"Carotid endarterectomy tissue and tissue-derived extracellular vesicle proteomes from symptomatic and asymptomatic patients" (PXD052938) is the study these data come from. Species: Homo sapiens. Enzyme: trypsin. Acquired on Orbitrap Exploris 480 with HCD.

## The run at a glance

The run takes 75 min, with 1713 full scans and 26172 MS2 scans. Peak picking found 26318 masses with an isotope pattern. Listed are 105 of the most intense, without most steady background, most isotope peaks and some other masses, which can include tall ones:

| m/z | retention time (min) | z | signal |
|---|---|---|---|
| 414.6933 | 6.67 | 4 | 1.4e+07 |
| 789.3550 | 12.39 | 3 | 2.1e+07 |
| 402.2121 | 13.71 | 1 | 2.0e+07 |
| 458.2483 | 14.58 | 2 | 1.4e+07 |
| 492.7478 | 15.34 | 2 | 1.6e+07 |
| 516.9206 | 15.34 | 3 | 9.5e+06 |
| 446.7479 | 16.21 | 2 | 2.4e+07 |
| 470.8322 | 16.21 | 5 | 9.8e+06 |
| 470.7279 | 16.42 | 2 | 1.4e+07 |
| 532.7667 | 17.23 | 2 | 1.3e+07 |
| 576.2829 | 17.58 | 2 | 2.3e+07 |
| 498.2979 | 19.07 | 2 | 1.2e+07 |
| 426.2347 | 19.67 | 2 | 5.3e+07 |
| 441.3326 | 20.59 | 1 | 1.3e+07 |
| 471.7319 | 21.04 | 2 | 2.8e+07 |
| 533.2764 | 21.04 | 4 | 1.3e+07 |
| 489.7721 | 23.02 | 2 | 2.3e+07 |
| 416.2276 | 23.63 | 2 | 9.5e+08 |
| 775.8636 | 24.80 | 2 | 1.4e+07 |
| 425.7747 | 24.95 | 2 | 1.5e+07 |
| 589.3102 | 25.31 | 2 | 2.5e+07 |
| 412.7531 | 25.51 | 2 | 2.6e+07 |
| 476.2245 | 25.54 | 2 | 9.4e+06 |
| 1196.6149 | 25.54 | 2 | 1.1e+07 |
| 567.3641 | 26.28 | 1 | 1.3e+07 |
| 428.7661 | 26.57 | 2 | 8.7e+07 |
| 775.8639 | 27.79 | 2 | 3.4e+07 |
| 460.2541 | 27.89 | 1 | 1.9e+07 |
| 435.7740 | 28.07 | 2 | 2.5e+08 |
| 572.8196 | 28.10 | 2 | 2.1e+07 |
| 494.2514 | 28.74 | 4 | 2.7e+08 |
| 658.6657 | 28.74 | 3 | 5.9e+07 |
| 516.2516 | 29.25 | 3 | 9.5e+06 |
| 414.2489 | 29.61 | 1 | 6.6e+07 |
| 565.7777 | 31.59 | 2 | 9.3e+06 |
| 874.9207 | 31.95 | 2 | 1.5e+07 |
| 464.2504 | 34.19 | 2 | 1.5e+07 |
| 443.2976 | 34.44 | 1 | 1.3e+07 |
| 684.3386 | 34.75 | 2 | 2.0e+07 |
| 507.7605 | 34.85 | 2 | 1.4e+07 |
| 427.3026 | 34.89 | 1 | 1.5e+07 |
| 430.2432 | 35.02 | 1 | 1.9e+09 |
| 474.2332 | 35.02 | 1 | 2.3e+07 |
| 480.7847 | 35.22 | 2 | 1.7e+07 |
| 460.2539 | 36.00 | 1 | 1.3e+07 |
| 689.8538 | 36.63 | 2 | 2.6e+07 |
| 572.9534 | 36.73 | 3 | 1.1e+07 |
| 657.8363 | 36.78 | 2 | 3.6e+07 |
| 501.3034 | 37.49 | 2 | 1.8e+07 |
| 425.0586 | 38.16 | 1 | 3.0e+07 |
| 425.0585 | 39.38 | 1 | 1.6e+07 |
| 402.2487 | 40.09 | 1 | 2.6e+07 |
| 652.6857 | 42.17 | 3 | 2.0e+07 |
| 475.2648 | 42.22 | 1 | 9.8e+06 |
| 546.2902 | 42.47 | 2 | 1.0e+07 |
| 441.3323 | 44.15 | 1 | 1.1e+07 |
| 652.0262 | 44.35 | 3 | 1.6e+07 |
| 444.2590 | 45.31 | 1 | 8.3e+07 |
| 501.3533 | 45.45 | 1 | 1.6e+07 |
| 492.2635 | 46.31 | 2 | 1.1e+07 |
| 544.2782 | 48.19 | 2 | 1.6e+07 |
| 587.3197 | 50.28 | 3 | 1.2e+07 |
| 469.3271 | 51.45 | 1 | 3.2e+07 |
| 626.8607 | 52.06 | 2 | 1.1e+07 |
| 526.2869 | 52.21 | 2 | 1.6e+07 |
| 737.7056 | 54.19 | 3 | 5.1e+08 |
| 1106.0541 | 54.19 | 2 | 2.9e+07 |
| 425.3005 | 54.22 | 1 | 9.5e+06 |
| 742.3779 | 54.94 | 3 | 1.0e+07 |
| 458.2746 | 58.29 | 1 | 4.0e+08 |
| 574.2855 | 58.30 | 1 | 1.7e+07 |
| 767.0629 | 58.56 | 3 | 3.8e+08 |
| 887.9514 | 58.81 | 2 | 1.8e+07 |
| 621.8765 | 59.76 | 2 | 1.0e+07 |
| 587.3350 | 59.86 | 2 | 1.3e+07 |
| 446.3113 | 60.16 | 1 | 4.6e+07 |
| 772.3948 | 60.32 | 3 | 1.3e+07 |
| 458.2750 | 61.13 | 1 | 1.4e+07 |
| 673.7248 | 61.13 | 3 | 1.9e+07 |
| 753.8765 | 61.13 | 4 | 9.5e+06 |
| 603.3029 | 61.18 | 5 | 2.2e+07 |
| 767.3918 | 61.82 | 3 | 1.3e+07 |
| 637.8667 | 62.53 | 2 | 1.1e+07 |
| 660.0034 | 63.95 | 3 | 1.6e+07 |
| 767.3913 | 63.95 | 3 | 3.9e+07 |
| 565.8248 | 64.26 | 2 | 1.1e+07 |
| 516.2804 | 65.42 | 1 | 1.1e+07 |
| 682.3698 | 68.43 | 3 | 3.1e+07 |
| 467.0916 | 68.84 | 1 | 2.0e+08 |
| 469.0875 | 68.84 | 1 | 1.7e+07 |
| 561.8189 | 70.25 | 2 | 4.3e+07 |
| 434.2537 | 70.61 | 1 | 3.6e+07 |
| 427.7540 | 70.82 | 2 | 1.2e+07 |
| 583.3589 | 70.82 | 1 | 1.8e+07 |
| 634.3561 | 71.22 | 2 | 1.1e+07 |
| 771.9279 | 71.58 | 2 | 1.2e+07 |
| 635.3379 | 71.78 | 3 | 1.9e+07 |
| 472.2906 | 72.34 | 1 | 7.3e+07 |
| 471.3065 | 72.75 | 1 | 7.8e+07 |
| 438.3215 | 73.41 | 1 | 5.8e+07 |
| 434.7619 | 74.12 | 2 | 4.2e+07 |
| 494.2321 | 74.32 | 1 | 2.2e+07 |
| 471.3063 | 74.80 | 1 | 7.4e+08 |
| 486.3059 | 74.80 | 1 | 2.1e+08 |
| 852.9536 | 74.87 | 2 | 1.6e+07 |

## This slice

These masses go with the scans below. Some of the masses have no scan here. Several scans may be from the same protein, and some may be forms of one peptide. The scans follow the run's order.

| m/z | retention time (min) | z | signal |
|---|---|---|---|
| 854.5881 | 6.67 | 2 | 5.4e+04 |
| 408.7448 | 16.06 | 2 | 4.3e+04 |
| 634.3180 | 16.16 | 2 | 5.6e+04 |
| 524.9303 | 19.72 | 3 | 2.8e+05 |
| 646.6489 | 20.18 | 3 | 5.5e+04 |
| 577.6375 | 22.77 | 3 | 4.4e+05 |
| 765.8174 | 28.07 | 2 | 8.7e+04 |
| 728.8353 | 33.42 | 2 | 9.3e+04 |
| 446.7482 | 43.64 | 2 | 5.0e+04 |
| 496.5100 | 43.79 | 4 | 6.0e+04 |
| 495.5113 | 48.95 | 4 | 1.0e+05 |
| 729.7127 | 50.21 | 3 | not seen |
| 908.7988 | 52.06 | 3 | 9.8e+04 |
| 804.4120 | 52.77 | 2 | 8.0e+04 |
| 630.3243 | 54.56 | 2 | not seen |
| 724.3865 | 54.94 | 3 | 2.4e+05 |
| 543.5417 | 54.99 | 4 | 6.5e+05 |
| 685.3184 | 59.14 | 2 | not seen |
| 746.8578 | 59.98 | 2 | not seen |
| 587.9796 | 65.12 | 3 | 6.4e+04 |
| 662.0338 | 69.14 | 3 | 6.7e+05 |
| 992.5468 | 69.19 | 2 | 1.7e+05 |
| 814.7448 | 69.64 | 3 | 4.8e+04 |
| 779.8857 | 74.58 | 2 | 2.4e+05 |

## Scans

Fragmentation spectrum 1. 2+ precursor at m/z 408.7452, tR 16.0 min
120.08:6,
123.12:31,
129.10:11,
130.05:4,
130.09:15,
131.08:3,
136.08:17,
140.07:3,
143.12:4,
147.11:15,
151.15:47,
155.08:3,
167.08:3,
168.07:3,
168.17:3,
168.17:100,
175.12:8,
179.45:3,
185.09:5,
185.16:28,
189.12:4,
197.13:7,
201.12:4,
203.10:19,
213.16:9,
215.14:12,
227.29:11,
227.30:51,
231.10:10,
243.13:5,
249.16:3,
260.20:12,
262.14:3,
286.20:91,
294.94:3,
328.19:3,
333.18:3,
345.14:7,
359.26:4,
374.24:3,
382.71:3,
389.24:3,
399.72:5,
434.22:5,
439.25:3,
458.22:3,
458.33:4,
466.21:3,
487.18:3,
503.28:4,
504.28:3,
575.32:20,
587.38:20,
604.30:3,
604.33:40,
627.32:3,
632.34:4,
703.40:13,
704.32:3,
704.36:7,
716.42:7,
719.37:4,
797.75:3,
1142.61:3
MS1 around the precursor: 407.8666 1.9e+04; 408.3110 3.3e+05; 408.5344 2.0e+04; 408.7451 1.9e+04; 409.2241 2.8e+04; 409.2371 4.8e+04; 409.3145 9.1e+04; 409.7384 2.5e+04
Labelled peaks: 129.10: y1-18, 130.09: y1-17, 147.11: y1, 185.16: a2, 213.16: b2, 260.20: y2, 374.24: y3, 503.28: y4, 604.33: y5, 703.40: y6
Proposed peptide: LVTENLK
Reliability: very high
Other possibilities: -
Protein: Anoctamin-10 (ANO10, Q9NW15)
Apparently also in the isolation window: TEEVVLK (2+), giving 231.10: b2, 359.26: y3, 458.33: y4, 587.38: y5, 716.42: y6

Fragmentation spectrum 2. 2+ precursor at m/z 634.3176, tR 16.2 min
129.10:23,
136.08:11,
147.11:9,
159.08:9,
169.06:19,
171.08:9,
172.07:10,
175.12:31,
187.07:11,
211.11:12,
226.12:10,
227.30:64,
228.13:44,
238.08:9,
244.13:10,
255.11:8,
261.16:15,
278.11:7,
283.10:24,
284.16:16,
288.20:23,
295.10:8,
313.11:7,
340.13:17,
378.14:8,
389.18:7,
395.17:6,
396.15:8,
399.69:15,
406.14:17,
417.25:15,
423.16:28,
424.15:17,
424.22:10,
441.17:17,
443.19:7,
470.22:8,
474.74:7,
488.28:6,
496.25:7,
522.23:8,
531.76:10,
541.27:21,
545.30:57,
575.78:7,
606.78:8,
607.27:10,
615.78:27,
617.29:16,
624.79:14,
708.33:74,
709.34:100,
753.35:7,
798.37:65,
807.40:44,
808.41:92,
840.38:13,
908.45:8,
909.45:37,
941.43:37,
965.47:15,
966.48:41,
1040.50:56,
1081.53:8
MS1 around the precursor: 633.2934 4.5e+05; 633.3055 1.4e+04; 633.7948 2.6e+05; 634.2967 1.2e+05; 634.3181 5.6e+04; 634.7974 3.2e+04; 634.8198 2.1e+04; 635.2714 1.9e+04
Labelled peaks: 136.08: Imm-Y, 175.12: y1, 211.11: b2-17, 228.13: b2, 496.25: y4, 575.78: y10-18^2, 753.35: y6, 840.38: y7, 941.43: y8, 1040.50: y9
Proposed peptide: VQVTSQEYSAR
Reliability: very high
Other possibilities: -
Protein: Contactin-1 (CNTN1, Q12860)

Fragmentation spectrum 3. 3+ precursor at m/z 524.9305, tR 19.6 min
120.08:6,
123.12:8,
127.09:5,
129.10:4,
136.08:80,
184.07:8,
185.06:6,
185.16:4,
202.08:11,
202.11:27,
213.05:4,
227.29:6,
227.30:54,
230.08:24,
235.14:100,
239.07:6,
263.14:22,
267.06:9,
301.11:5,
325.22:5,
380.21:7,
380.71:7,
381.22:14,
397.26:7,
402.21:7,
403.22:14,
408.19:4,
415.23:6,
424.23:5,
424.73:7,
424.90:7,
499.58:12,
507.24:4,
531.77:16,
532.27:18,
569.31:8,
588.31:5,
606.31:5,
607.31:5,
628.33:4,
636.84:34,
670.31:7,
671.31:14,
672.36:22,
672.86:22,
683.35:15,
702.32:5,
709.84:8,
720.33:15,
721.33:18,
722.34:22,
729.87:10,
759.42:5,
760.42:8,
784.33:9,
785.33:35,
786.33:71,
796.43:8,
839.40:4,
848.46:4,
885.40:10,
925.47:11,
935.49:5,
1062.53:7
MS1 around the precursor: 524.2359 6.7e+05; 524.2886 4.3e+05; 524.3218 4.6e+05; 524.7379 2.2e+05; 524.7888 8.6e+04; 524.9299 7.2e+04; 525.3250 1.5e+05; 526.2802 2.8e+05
Labelled peaks: 129.10: y1-18, 202.08: a2, 213.05: b2-17, 230.08: b2, 301.11: b3, 397.26: y3, 424.90: y11^3, 531.77: y9^2, 532.27: y9^2 iso1, 569.31: y5, 588.31: y10^2, 628.33: y11-17^2, 636.84: y11^2, 672.36: y12^2, 672.86: y12^2 iso1, 683.35: y6, 729.87: y13^2, 796.43: y7, 925.47: y8, 1062.53: y9
Proposed peptide: NDAPLHEINGDHLK
Reliability: very high
Other possibilities: -
Protein: Glypican-4 (GPC4, O75487)

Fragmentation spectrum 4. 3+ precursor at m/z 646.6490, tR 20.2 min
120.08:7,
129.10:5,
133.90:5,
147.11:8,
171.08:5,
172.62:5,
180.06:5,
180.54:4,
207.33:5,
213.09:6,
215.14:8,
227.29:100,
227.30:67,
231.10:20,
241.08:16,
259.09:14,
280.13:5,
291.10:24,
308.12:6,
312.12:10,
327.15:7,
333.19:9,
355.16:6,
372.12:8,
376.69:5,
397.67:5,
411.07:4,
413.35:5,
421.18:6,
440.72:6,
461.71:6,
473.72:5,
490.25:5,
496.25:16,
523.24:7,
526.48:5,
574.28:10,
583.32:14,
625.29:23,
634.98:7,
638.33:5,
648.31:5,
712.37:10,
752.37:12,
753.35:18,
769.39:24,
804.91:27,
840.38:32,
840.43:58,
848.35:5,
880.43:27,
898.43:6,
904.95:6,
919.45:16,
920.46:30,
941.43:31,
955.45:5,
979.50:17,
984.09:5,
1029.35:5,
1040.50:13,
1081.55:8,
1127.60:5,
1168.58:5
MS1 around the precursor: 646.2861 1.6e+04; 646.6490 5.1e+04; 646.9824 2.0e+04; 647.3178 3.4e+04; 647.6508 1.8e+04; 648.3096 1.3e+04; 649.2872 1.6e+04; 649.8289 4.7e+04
Against scan 2, the neutral mass is about 670.30 Da heavier. Shared peaks include that scan's y4, y6, y7, y8 and y9. Moved by the same mass: scan 2's b2 to 898.43 (b8 here).
Labelled peaks: 231.10: a2, 241.08: b2-18, 259.09: b2, 312.12: b3-18, 327.15: b6-18^2, 333.19: y3, 376.69: b7-18^2, 440.72: b8-18^2, 490.25: b9-18^2, 496.25: y4, 625.29: y5, 712.37: y12^2, 752.37: b7-18, 753.35: y6, 769.39: y13^2, 804.91: y14^2, 840.38: y7, 840.43: y15^2, 880.43: b8-18, 898.43: b8, 904.95: y16^2, 941.43: y8, 979.50: b9-18, 1040.50: y9
Proposed peptide: EEAANRVQVTSQEYSAR
Reliability: very high
Other possibilities: -
Protein: Contactin-1 (CNTN1, Q12860)

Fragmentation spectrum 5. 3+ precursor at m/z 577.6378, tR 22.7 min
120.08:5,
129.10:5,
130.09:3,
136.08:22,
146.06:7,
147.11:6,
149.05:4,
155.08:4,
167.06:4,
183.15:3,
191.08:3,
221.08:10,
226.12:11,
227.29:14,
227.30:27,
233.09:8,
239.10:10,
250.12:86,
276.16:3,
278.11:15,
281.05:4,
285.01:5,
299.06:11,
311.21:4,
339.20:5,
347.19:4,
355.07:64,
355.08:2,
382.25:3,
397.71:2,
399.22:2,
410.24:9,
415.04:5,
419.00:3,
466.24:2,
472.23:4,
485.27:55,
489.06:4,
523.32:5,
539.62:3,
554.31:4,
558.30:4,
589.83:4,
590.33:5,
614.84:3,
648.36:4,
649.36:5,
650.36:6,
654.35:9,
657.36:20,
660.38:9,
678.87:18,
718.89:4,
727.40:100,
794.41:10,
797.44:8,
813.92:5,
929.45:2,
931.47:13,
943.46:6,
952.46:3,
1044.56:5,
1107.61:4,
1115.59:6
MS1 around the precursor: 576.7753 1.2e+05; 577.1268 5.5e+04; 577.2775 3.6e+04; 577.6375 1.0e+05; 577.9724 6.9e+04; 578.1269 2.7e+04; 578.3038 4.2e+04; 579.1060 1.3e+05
Labelled peaks: 129.10: y1-18, 130.09: y1-17, 136.08: Imm-Y, 147.11: y1, 155.08: PG internal, 226.12: PGA internal, 250.12: a2, 276.16: y2, 278.11: b2, 339.20: PGAI internal, 347.19: y3, 397.71: y7^2, 410.24: PGAIA internal, 466.24: y8^2, 485.27: y14^3, 523.32: PGAIAI internal, 539.62: y15^3, 558.30: y10^2, 614.84: y11^2, 650.36: y12^2, 657.36: y6, 678.87: y13^2, 718.89: y14-17^2, 727.40: y14^2, 794.41: y7, 931.47: y8, 1044.56: y9, 1115.59: y10
Proposed peptide: NYPGAIAIHHPNVAEK
Reliability: very high
Other possibilities: -
Protein: Protease 1 (P15636, Achromobacter lyticus), a common contaminant

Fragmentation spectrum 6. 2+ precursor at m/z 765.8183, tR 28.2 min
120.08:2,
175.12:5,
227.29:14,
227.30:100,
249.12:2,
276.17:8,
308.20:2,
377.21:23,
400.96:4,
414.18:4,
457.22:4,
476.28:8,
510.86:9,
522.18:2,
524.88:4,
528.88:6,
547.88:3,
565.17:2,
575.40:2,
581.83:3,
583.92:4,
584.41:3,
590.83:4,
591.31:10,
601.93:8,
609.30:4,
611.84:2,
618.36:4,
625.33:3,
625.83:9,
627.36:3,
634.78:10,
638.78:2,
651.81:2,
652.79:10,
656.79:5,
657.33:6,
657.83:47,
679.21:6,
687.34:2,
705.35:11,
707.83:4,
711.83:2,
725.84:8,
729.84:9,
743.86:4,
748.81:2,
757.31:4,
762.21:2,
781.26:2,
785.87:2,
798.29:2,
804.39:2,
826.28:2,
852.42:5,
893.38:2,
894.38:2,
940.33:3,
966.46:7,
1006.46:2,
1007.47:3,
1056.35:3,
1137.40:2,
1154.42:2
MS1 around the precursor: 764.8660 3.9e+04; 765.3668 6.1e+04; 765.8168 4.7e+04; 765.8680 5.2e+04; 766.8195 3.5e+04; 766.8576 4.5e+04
Labelled peaks: 120.08: Imm-F, 175.12: y1, 249.12: a2, 276.17: y2, 377.21: y3, 414.18: b3, 476.28: y4, 565.17: b4, 591.31: y5, 679.21: b5, 687.34: y6-18, 705.35: y6, 757.31: precursor-17^2, 798.29: a6, 826.28: b6, 852.42: y7, 940.33: b7, 966.46: y8, 1137.40: b9-17, 1154.42: b9
Proposed peptide: FEHC(triox)NFNDVTTR
Reliability: high
Other possibilities: -
Protein: CD59 glycoprotein (CD59, P13987)

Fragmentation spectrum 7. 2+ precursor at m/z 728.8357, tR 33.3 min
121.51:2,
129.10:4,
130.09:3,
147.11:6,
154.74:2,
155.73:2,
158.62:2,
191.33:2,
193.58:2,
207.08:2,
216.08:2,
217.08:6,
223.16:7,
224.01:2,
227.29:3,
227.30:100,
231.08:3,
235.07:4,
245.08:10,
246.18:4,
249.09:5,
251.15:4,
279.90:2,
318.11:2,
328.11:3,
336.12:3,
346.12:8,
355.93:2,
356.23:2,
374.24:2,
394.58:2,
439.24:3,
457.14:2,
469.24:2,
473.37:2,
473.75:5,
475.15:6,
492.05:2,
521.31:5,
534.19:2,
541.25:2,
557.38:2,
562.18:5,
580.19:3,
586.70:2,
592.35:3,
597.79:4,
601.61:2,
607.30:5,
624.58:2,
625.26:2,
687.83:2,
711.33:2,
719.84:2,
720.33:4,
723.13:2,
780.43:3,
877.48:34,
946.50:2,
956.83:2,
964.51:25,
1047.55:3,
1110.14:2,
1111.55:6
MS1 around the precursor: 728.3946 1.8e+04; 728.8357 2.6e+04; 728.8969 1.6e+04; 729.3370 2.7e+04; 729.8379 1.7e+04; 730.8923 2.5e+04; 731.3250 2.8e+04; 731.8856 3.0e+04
Labelled peaks: 129.10: y1-18, 130.09: y1-17, 147.11: y1, 207.08: M(ox)S-28 internal, 217.08: a2, 231.08: TM(ox)-18 internal, 235.07: M(ox)S internal, 245.08: b2, 246.18: y2, 249.09: TM(ox) internal, 318.11: TM(ox)S-18 internal, 328.11: b3-18, 336.12: TM(ox)S internal, 346.12: b3, 356.23: y3-18, 374.24: y3, 439.24: y8^2, 473.75: y9-18^2, 475.15: b4-18, 521.31: y4, 562.18: b5-18, 580.19: b5, 592.35: y5, 597.79: y11-18^2, 719.84: precursor-18^2, 780.43: y7, 877.48: y8, 946.50: y9-18, 964.51: y9, 1047.55: y10-64, 1111.55: y10
Proposed peptide: DETM(ox)SPSTAFQVK
Reliability: very high
Other possibilities: -
Protein: Contactin-1 (CNTN1, Q12860)

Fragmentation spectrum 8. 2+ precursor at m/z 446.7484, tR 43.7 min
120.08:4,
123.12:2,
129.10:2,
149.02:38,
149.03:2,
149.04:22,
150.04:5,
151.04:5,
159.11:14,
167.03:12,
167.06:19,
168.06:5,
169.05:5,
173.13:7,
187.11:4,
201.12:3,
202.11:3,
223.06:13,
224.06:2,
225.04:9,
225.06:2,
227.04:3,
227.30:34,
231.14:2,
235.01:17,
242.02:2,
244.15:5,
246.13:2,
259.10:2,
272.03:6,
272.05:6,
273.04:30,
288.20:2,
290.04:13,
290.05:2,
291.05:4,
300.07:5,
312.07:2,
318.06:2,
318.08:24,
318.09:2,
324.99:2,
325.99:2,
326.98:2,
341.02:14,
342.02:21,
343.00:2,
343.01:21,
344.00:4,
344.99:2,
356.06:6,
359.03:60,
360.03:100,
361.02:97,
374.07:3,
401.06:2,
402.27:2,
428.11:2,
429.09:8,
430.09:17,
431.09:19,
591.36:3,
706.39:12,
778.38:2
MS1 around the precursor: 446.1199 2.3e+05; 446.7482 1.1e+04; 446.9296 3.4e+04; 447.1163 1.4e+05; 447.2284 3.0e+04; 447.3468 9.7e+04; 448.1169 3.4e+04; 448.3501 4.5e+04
Labelled peaks: -
Proposed peptide: no confident match

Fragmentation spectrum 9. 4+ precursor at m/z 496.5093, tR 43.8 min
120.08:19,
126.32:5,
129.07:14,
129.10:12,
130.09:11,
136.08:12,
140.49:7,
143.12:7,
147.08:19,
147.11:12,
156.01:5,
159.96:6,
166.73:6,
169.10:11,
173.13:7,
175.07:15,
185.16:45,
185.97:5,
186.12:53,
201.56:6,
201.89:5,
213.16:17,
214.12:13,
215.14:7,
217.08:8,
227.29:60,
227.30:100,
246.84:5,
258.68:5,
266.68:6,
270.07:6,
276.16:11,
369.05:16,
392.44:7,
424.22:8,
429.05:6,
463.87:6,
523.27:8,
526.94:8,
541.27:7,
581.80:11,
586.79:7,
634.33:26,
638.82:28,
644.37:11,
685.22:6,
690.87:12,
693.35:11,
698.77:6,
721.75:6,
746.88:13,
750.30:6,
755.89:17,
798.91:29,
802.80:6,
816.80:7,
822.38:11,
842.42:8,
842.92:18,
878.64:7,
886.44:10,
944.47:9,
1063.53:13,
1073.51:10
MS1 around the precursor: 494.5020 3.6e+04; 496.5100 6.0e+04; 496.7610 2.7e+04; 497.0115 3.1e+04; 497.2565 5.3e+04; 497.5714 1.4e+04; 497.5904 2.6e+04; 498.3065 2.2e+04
Labelled peaks: 129.10: y1-18, 130.09: y1-17, 147.11: y1, 185.16: a2, 213.16: b2, 276.16: y2, 541.27: y8^2, 581.80: y9-18^2, 634.33: y10^2, 690.87: y11^2, 798.91: y13^2, 842.42: y14^2, 1063.53: y8-18
Proposed peptide: VLSSSEISVHW(kyn)EHVLEK
Reliability: moderate
Other possibilities: -
Protein: Contactin-1 (CNTN1, Q12860), if the peptide is right

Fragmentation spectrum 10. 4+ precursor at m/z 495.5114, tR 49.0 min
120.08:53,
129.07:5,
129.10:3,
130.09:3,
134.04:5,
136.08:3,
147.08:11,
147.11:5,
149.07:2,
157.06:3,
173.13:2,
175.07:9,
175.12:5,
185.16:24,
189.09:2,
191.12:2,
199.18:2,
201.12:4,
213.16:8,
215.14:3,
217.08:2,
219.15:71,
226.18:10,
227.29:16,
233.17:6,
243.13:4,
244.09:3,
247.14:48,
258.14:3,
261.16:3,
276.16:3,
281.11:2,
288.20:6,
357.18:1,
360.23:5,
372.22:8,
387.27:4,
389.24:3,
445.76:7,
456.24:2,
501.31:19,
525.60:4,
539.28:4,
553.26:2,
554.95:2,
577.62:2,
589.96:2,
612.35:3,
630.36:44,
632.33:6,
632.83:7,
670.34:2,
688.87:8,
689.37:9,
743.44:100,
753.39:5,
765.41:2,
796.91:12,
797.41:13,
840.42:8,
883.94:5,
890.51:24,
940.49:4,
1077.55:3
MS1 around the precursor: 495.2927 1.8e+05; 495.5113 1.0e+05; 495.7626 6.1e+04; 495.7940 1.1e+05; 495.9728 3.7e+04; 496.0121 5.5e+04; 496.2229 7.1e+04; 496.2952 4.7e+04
Labelled peaks: 129.10: y1-18, 130.09: y1-17, 147.11: y1, 185.16: a2, 213.16: b2, 258.14: y2-18, 276.16: y2, 389.24: y3, 456.24: b5-18, 539.28: y8^2, 632.33: y10^2, 632.83: y10^2 iso1, 688.87: y11^2, 689.37: y11^2 iso1, 753.39: y12^2, 796.91: y13^2, 797.41: y13^2 iso1, 840.42: y14^2, 883.94: y15^2, 940.49: y7, 1077.55: y8
Proposed peptide: VLSSSEISVHWEHVLEK
Reliability: very high
Other possibilities: -
Protein: Contactin-1 (CNTN1, Q12860)
Apparently also in the isolation window: VFLENVIR (2+), giving 175.12: y1, 247.14: b2, 288.20: y2, 360.23: b3, 387.27: y3, 501.31: y4, 630.36: y5, 743.44: y6, 890.51: y7

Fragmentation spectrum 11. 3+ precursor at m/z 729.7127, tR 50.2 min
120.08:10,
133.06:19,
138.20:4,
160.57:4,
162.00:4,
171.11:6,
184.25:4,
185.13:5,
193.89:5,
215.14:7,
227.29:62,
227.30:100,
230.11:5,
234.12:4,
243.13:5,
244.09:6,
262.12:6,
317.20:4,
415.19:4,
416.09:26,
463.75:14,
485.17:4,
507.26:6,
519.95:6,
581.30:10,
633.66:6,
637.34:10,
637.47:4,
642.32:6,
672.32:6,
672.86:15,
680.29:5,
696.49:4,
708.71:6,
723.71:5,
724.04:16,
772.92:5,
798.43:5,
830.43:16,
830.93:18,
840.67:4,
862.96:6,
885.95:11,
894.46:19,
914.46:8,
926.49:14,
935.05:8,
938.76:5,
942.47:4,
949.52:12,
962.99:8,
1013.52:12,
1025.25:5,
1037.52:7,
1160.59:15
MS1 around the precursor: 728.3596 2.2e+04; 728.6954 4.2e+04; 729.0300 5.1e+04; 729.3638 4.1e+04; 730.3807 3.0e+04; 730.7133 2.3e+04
Labelled peaks: 120.08: Imm-F, 171.11: b2, 415.19: GTQQ internal, 463.75: y8^2, 507.26: y9^2, 637.34: y11^2, 672.86: y12^2, 723.71: precursor-18^3, 724.04: precursor-17^3, 772.92: y14^2, 798.43: y15-64^2, 830.43: y15^2, 830.93: y15^2 iso1, 885.95: y16-17^2, 894.46: y16^2, 914.46: b9, 926.49: y8, 949.52: y9-64, 1013.52: y9, 1037.52: y19^2, 1160.59: y10
Proposed peptide: IGTQQDSIAIFSPTHGM(ox)VIR
Reliability: very high
Other possibilities: -
Protein: CD226 antigen (CD226, Q15762)

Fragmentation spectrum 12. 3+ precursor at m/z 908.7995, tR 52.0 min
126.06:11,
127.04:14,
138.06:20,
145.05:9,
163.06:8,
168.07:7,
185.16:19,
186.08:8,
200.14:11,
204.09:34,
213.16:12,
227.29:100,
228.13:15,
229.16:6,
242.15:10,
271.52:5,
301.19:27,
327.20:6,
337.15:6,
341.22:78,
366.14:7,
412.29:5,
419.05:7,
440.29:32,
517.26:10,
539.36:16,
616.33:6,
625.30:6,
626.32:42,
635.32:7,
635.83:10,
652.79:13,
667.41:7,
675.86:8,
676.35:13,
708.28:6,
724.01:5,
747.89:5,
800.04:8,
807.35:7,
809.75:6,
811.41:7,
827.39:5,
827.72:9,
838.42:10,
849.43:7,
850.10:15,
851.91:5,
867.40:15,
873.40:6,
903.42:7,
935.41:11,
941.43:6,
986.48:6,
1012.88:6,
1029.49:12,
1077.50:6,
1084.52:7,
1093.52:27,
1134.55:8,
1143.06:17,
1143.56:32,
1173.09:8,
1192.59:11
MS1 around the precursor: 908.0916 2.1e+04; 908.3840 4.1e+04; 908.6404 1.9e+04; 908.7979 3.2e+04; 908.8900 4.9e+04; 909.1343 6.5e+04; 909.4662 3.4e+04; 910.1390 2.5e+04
Labelled peaks: 185.16: a2, 200.14: QV-28 internal, 213.16: b2, 228.13: QV internal, 242.15: IQ internal, 301.19: y3, 327.20: QVV internal, 341.22: b3, 412.29: a4, 440.29: b4, 517.26: y5, 539.36: b5, 616.33: y6, 626.32: y12^2, 667.41: b6, 675.86: y13^2, 676.35: y13^2 iso1, 811.41: y16^2, 1029.49: y20^2, 1084.52: y21-18^2, 1093.52: y21^2, 1134.55: y22-17^2, 1143.06: y22^2, 1143.56: y22^2 iso1, 1192.59: y23^2
Proposed peptide: VIQVVQSDSFEAAVPSNSHIVSEPGK
Reliability: high
Other possibilities: -
Protein: CD226 antigen (CD226, Q15762)

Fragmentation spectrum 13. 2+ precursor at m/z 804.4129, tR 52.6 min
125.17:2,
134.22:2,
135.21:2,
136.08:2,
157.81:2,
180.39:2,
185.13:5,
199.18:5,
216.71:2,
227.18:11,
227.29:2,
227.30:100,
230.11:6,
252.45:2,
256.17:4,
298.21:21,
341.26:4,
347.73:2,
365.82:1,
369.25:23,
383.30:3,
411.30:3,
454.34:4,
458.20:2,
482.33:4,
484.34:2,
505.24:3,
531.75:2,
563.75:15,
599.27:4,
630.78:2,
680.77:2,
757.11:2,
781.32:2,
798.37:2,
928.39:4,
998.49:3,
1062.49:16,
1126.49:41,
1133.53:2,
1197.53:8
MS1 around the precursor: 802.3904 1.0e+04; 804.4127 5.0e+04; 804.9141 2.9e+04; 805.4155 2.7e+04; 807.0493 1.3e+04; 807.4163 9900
Labelled peaks: 199.18: a2, 227.18: b2, 256.17: ALA internal, 298.21: b3, 369.25: LALA internal, 383.30: a4, 411.30: b4, 454.34: a5, 482.33: b5, 505.24: y4, 531.75: y9-64^2, 563.75: y9^2, 599.27: y10^2, 781.32: y6, 928.39: y7, 1062.49: y9-64, 1126.49: y9, 1133.53: y10-64, 1197.53: y10
Proposed peptide: ILALAPTFEM(ox)NPM(ox)K
Reliability: very high
Other possibilities: -
Protein: Contactin-1 (CNTN1, Q12860)

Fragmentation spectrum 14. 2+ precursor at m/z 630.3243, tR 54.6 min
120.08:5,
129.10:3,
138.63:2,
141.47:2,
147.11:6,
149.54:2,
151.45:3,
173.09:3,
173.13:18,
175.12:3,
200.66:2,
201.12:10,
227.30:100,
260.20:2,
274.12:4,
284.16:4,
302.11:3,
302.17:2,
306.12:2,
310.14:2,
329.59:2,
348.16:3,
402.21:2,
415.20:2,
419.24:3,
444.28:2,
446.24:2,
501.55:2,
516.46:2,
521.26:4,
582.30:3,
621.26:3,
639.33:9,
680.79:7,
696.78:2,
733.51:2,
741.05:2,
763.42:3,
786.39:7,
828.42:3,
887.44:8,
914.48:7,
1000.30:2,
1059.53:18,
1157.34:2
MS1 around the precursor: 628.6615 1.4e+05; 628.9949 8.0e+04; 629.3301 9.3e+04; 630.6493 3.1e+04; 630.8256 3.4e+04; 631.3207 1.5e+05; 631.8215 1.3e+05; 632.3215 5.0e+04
Labelled peaks: 120.08: Imm-F, 173.13: a2, 175.12: y1, 201.12: b2, 284.16: b3-18, 302.17: b3, 402.21: y3-17, 419.24: y3, 521.26: y9-18^2, 582.30: y4, 639.33: y5, 786.39: y6, 887.44: y7, 1059.53: y9
Proposed peptide: TVTATFGYPFR
Reliability: very high
Other possibilities: -
Protein: Synaptophysin-like protein 1 (SYPL1, Q16563)

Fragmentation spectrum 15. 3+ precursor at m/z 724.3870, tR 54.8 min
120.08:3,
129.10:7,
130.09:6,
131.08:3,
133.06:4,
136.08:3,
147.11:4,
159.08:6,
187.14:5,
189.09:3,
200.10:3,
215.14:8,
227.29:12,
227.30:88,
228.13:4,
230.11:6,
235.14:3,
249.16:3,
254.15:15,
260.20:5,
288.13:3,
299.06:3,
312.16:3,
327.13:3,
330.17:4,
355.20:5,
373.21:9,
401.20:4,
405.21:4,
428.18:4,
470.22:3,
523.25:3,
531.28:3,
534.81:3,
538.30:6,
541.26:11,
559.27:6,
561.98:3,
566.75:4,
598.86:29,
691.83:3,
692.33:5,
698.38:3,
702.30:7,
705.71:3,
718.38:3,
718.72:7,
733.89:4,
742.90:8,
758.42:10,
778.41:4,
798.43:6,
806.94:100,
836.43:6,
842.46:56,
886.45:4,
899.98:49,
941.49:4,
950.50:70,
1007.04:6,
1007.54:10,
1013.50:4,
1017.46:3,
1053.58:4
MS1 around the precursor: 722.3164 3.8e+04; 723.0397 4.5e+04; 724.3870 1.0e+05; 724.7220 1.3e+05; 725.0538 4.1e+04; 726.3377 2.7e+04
Labelled peaks: 120.08: Imm-F, 129.10: y1-18, 130.09: y1-17, 131.08: a2, 147.11: y1, 159.08: b2, 187.14: TI-28 internal, 215.14: TI internal, 254.15: b3-18, 312.16: ITD-18 internal, 330.17: ITD internal, 355.20: b4-18, 373.21: b4, 401.20: ITDA internal, 470.22: b5-18, 531.28: a6, 541.26: b6-18, 559.27: b6, 598.86: y10^2, 718.38: precursor-18^3, 718.72: precursor-18^3 iso1, 758.42: y13^2, 798.43: y14-17^2, 806.94: y14^2, 842.46: y15^2, 899.98: y16^2, 941.49: y17-18^2, 950.50: y17^2, 1007.04: y18^2, 1007.54: y18^2 iso1
Proposed peptide: GTITDAPGFDPLRDAEVLRK
Reliability: high
Other possibilities: -
Protein: Annexin A11 (ANXA11, P50995)

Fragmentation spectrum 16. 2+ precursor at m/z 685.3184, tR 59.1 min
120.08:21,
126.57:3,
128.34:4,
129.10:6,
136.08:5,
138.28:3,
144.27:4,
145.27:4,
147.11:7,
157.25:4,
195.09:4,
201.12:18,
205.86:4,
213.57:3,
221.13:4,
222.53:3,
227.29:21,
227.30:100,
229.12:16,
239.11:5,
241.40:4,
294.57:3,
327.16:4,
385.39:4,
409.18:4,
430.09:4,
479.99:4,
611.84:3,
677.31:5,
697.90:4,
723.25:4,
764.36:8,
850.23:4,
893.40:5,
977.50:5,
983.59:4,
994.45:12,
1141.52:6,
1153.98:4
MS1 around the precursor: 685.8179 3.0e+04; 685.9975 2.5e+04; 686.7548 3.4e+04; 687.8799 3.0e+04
Labelled peaks: 120.08: Imm-F, 129.10: y1-18, 147.11: y1, 201.12: a2, 229.12: b2, 764.36: y6, 893.40: y7, 994.45: y8, 1141.52: y9
Proposed peptide: DLFTESWDTQK
Reliability: very high
Other possibilities: -
Protein: CD226 antigen (CD226, Q15762)

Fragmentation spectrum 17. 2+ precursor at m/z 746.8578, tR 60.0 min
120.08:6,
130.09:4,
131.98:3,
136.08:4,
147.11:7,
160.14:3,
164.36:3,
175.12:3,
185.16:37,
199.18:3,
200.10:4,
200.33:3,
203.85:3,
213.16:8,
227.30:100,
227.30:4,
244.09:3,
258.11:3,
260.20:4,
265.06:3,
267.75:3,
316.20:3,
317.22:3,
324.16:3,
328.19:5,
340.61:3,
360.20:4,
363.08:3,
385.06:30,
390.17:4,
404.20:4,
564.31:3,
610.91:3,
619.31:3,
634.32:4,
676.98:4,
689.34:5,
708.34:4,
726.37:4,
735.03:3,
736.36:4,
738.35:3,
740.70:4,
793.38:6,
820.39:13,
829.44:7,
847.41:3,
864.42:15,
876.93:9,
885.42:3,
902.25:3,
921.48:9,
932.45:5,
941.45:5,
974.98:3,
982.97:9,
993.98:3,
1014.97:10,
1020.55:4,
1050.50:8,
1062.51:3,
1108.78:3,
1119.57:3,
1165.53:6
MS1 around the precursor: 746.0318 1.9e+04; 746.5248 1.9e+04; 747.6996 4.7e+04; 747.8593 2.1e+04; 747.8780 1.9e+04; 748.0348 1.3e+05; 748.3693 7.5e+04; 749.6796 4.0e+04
Labelled peaks: 130.09: y1-17, 147.11: y1, 185.16: a2, 213.16: b2, 260.20: y2, 317.22: y3, 328.19: b3, 564.31: y5, 793.38: y7, 864.42: y8, 1050.50: y9, 1165.53: y10
Proposed peptide: IVDDWANDGW(kyn)GLK
Reliability: high
Other possibilities: -
Protein: Calnexin (CANX, P27824)

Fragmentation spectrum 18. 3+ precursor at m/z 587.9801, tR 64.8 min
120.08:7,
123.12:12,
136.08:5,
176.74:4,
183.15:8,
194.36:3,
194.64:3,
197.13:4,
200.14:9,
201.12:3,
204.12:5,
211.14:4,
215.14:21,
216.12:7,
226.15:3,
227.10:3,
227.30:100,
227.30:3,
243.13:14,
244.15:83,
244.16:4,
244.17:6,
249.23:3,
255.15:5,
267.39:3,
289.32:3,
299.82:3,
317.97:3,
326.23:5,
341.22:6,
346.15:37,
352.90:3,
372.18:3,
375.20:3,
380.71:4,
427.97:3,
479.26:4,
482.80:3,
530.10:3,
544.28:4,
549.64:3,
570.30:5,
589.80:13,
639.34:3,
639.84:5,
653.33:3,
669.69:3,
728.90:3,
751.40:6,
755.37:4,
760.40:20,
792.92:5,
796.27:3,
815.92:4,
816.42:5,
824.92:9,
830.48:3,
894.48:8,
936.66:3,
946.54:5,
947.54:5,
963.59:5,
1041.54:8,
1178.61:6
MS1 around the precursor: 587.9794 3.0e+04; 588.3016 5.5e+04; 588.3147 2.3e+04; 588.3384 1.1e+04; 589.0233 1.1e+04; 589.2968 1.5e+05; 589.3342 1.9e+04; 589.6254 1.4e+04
Labelled peaks: 120.08: Imm-F, 136.08: Imm-Y, 215.14: a2, 226.15: y2-18, 243.13: b2, 244.17: y2, 341.22: LQV internal, 372.18: b3, 479.26: ELVH internal, 589.80: y9^2, 639.34: y10^2, 639.84: y10^2 iso1, 653.33: y5, 751.40: y12-18^2, 760.40: y12^2, 792.92: y13-64^2, 815.92: y13-18^2, 816.42: y13-18^2 iso1, 824.92: y13^2, 830.48: y7-64, 894.48: y7, 1041.54: y8, 1178.61: y9
Proposed peptide: LEELVHFLQVM(ox)YPK
Reliability: very high
Other possibilities: -
Protein: Inositol 1,4,5-triphosphate receptor associated 1 (IRAG1, Q9Y6F6)

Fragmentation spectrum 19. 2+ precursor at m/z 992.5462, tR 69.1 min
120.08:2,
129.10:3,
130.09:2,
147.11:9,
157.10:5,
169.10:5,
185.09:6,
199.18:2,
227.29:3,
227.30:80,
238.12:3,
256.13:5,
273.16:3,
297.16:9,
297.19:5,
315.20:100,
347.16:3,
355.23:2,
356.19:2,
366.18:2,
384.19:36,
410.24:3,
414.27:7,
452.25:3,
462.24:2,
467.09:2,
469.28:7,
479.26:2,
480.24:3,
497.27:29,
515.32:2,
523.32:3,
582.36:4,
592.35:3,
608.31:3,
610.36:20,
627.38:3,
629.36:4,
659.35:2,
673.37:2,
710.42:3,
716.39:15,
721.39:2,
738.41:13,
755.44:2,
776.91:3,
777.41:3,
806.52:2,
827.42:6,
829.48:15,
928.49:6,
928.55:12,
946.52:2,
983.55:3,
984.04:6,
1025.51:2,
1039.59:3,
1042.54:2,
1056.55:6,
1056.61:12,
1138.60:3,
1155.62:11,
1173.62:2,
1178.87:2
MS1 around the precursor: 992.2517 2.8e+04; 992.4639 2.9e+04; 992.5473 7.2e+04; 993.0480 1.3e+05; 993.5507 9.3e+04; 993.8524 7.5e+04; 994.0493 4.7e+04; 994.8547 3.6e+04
Labelled peaks: 129.10: y1-18, 130.09: y1-17, 147.11: y1, 157.10: a2, 169.10: PA internal, 185.09: b2, 238.12: b3-18, 256.13: b3, 297.16: PAQ internal, 297.19: y3-18, 315.20: y3, 355.23: QIL internal, 356.19: a4, 366.18: b4-18, 384.19: b4, 410.24: PAQI internal, 414.27: y4, 469.28: a5, 479.26: b5-18, 480.24: b5-17, 497.27: b5, 515.32: y5, 523.32: PAQIL internal, 582.36: a6, 592.35: b6-18, 610.36: b6, 629.36: y6, 710.42: a7, 716.39: y7, 721.39: b7-17, 738.41: b7, 829.48: y8, 928.49: b8, 928.55: y9, 983.55: precursor-18^2, 984.04: precursor-17^2, 1039.59: y10-17, 1056.55: b9, 1056.61: y10, 1138.60: b10-17, 1155.62: b10
Proposed peptide: SPAQILQW(kyn)QVLSNTVPAK
Reliability: high
Other possibilities: -
Protein: Kappa-casein (CSN3, P02668, Bos taurus), a common contaminant

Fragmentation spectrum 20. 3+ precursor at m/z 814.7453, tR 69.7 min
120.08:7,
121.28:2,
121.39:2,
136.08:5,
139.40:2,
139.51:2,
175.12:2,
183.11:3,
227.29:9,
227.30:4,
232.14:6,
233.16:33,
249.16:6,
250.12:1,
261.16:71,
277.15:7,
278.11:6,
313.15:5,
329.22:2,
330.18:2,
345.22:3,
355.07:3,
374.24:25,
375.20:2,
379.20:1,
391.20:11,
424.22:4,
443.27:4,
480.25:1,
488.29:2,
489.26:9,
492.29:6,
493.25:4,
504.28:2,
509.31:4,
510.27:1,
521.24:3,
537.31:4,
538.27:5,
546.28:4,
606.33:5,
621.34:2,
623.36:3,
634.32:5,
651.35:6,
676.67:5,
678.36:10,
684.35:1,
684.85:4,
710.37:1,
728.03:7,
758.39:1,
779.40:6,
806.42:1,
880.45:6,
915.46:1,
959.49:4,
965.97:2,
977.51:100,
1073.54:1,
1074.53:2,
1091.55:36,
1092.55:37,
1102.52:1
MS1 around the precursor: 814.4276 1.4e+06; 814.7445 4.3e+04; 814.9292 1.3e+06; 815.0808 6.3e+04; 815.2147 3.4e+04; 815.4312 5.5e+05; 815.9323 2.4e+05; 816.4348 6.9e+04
Labelled peaks: 120.08: Imm-F, 136.08: Imm-Y, 175.12: y1, 233.16: a2, 261.16: b2, 710.37: y7, 728.03: y21^3, 965.97: y18^2, 1091.55: y21^2
Proposed peptide: LFPGPPEAEFGYSVLQHVGGGQR
Reliability: low
Other possibilities: -
Protein: Integrin alpha-10 (ITGA10, O75578), if the peptide is right
Apparently also in the isolation window: LFIYNPTTGEFLGR (2+), giving 232.14: y2, 345.22: y3, 374.24: b3, 492.29: y4, 537.31: b4, 621.34: y5, 651.35: b5, 678.36: y6, 779.40: y7, 880.45: y8, 977.51: y9

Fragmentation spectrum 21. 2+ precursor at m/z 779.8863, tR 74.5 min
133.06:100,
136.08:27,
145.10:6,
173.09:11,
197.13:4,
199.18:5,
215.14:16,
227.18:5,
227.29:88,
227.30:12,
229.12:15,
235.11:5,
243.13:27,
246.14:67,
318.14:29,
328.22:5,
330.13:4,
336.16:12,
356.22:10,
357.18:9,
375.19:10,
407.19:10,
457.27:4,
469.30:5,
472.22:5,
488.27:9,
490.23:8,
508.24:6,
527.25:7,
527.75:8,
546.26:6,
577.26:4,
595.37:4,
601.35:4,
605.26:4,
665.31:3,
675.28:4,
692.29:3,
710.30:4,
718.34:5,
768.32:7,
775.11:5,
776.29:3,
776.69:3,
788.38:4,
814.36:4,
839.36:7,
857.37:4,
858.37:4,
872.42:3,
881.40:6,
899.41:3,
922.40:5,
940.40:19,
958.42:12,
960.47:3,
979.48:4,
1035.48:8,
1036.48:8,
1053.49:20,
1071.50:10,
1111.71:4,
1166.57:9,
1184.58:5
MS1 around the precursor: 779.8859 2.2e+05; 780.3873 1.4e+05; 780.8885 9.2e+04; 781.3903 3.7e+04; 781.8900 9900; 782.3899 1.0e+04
Labelled peaks: 133.06: y1, 136.08: Imm-Y, 145.10: a2, 173.09: b2, 197.13: TL-18 internal, 199.18: LL-28 internal, 215.14: TL internal, 227.18: LL internal, 229.12: y2-17, 235.11: YA internal, 243.13: LE internal, 246.14: y2, 318.14: b3-18, 328.22: TLL internal, 336.16: b3, 356.22: LLE internal, 357.18: y3-18, 375.19: y3, 407.19: b4, 457.27: TLLE internal, 469.30: LLEL internal, 488.27: y4, 490.23: b5-18, 508.24: b5, 577.26: b6-18, 601.35: y5, 692.29: b7-18, 710.30: b7, 839.36: b8-18, 857.37: b8, 940.40: b9-18, 958.42: b9, 1053.49: b10-18, 1071.50: b10, 1166.57: b11-18, 1184.58: b11
Proposed peptide: ATYATSDFTLLELN
Reliability: very high
Other possibilities: -
Protein: Protease 1 (P15636, Achromobacter lyticus), a common contaminant

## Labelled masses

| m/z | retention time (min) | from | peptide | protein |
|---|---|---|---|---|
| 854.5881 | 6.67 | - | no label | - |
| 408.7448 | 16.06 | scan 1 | LVTENLK | ANO10 |
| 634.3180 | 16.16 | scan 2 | VQVTSQEYSAR | CNTN1 |
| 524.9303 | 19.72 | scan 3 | NDAPLHEINGDHLK | GPC4 |
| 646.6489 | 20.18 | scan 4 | EEAANRVQVTSQEYSAR | CNTN1 |
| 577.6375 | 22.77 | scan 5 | NYPGAIAIHHPNVAEK | Protease 1 (P15636) of Achromobacter lyticus, a contaminant |
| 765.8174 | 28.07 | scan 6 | FEHC(triox)NFNDVTTR | CD59 |
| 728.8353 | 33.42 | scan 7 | DETM(ox)SPSTAFQVK | CNTN1 |
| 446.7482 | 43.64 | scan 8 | no label | - |
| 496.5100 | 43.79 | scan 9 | VLSSSEISVHW(kyn)EHVLEK (uncertain) | CNTN1, if the peptide is right |
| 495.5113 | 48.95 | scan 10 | VLSSSEISVHWEHVLEK | CNTN1 |
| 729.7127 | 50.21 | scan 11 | IGTQQDSIAIFSPTHGM(ox)VIR | CD226 |
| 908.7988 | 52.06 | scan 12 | VIQVVQSDSFEAAVPSNSHIVSEPGK | CD226 |
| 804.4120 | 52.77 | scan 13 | ILALAPTFEM(ox)NPM(ox)K | CNTN1 |
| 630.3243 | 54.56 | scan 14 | TVTATFGYPFR | SYPL1 |
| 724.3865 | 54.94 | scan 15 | GTITDAPGFDPLRDAEVLRK | ANXA11 |
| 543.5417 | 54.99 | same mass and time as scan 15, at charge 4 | GTITDAPGFDPLRDAEVLRK | ANXA11 |
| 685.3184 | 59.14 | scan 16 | DLFTESWDTQK | CD226 |
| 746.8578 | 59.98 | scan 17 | IVDDWANDGW(kyn)GLK | CANX |
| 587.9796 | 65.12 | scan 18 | LEELVHFLQVM(ox)YPK | IRAG1 |
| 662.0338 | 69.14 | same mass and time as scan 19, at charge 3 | SPAQILQW(kyn)QVLSNTVPAK | CSN3 of Bos taurus, a contaminant |
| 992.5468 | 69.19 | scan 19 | SPAQILQW(kyn)QVLSNTVPAK | CSN3 of Bos taurus, a contaminant |
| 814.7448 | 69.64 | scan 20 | LFPGPPEAEFGYSVLQHVGGGQR (uncertain) | ITGA10, if the peptide is right |
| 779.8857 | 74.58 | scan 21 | ATYATSDFTLLELN | Protease 1 (P15636) of Achromobacter lyticus, a contaminant |

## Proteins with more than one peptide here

- Scans 2, 4, 7, 10 and 13: 5 peptides of Contactin-1 (CNTN1, Q12860). These scans cover residues 408-421, 771-783, 819-835 and 851-867 of its 1018 residues. Scan 9 may belong here too.
- Scans 5 and 21: 2 peptides of Protease 1 (P15636, Achromobacter lyticus), a common contaminant. These scans cover residues 312-325 and 345-360 of its 653 residues.
- Scans 11, 12 and 16: 3 peptides of CD226 antigen (CD226, Q15762). These scans cover residues 53-72, 121-146 and 285-295 of its 336 residues.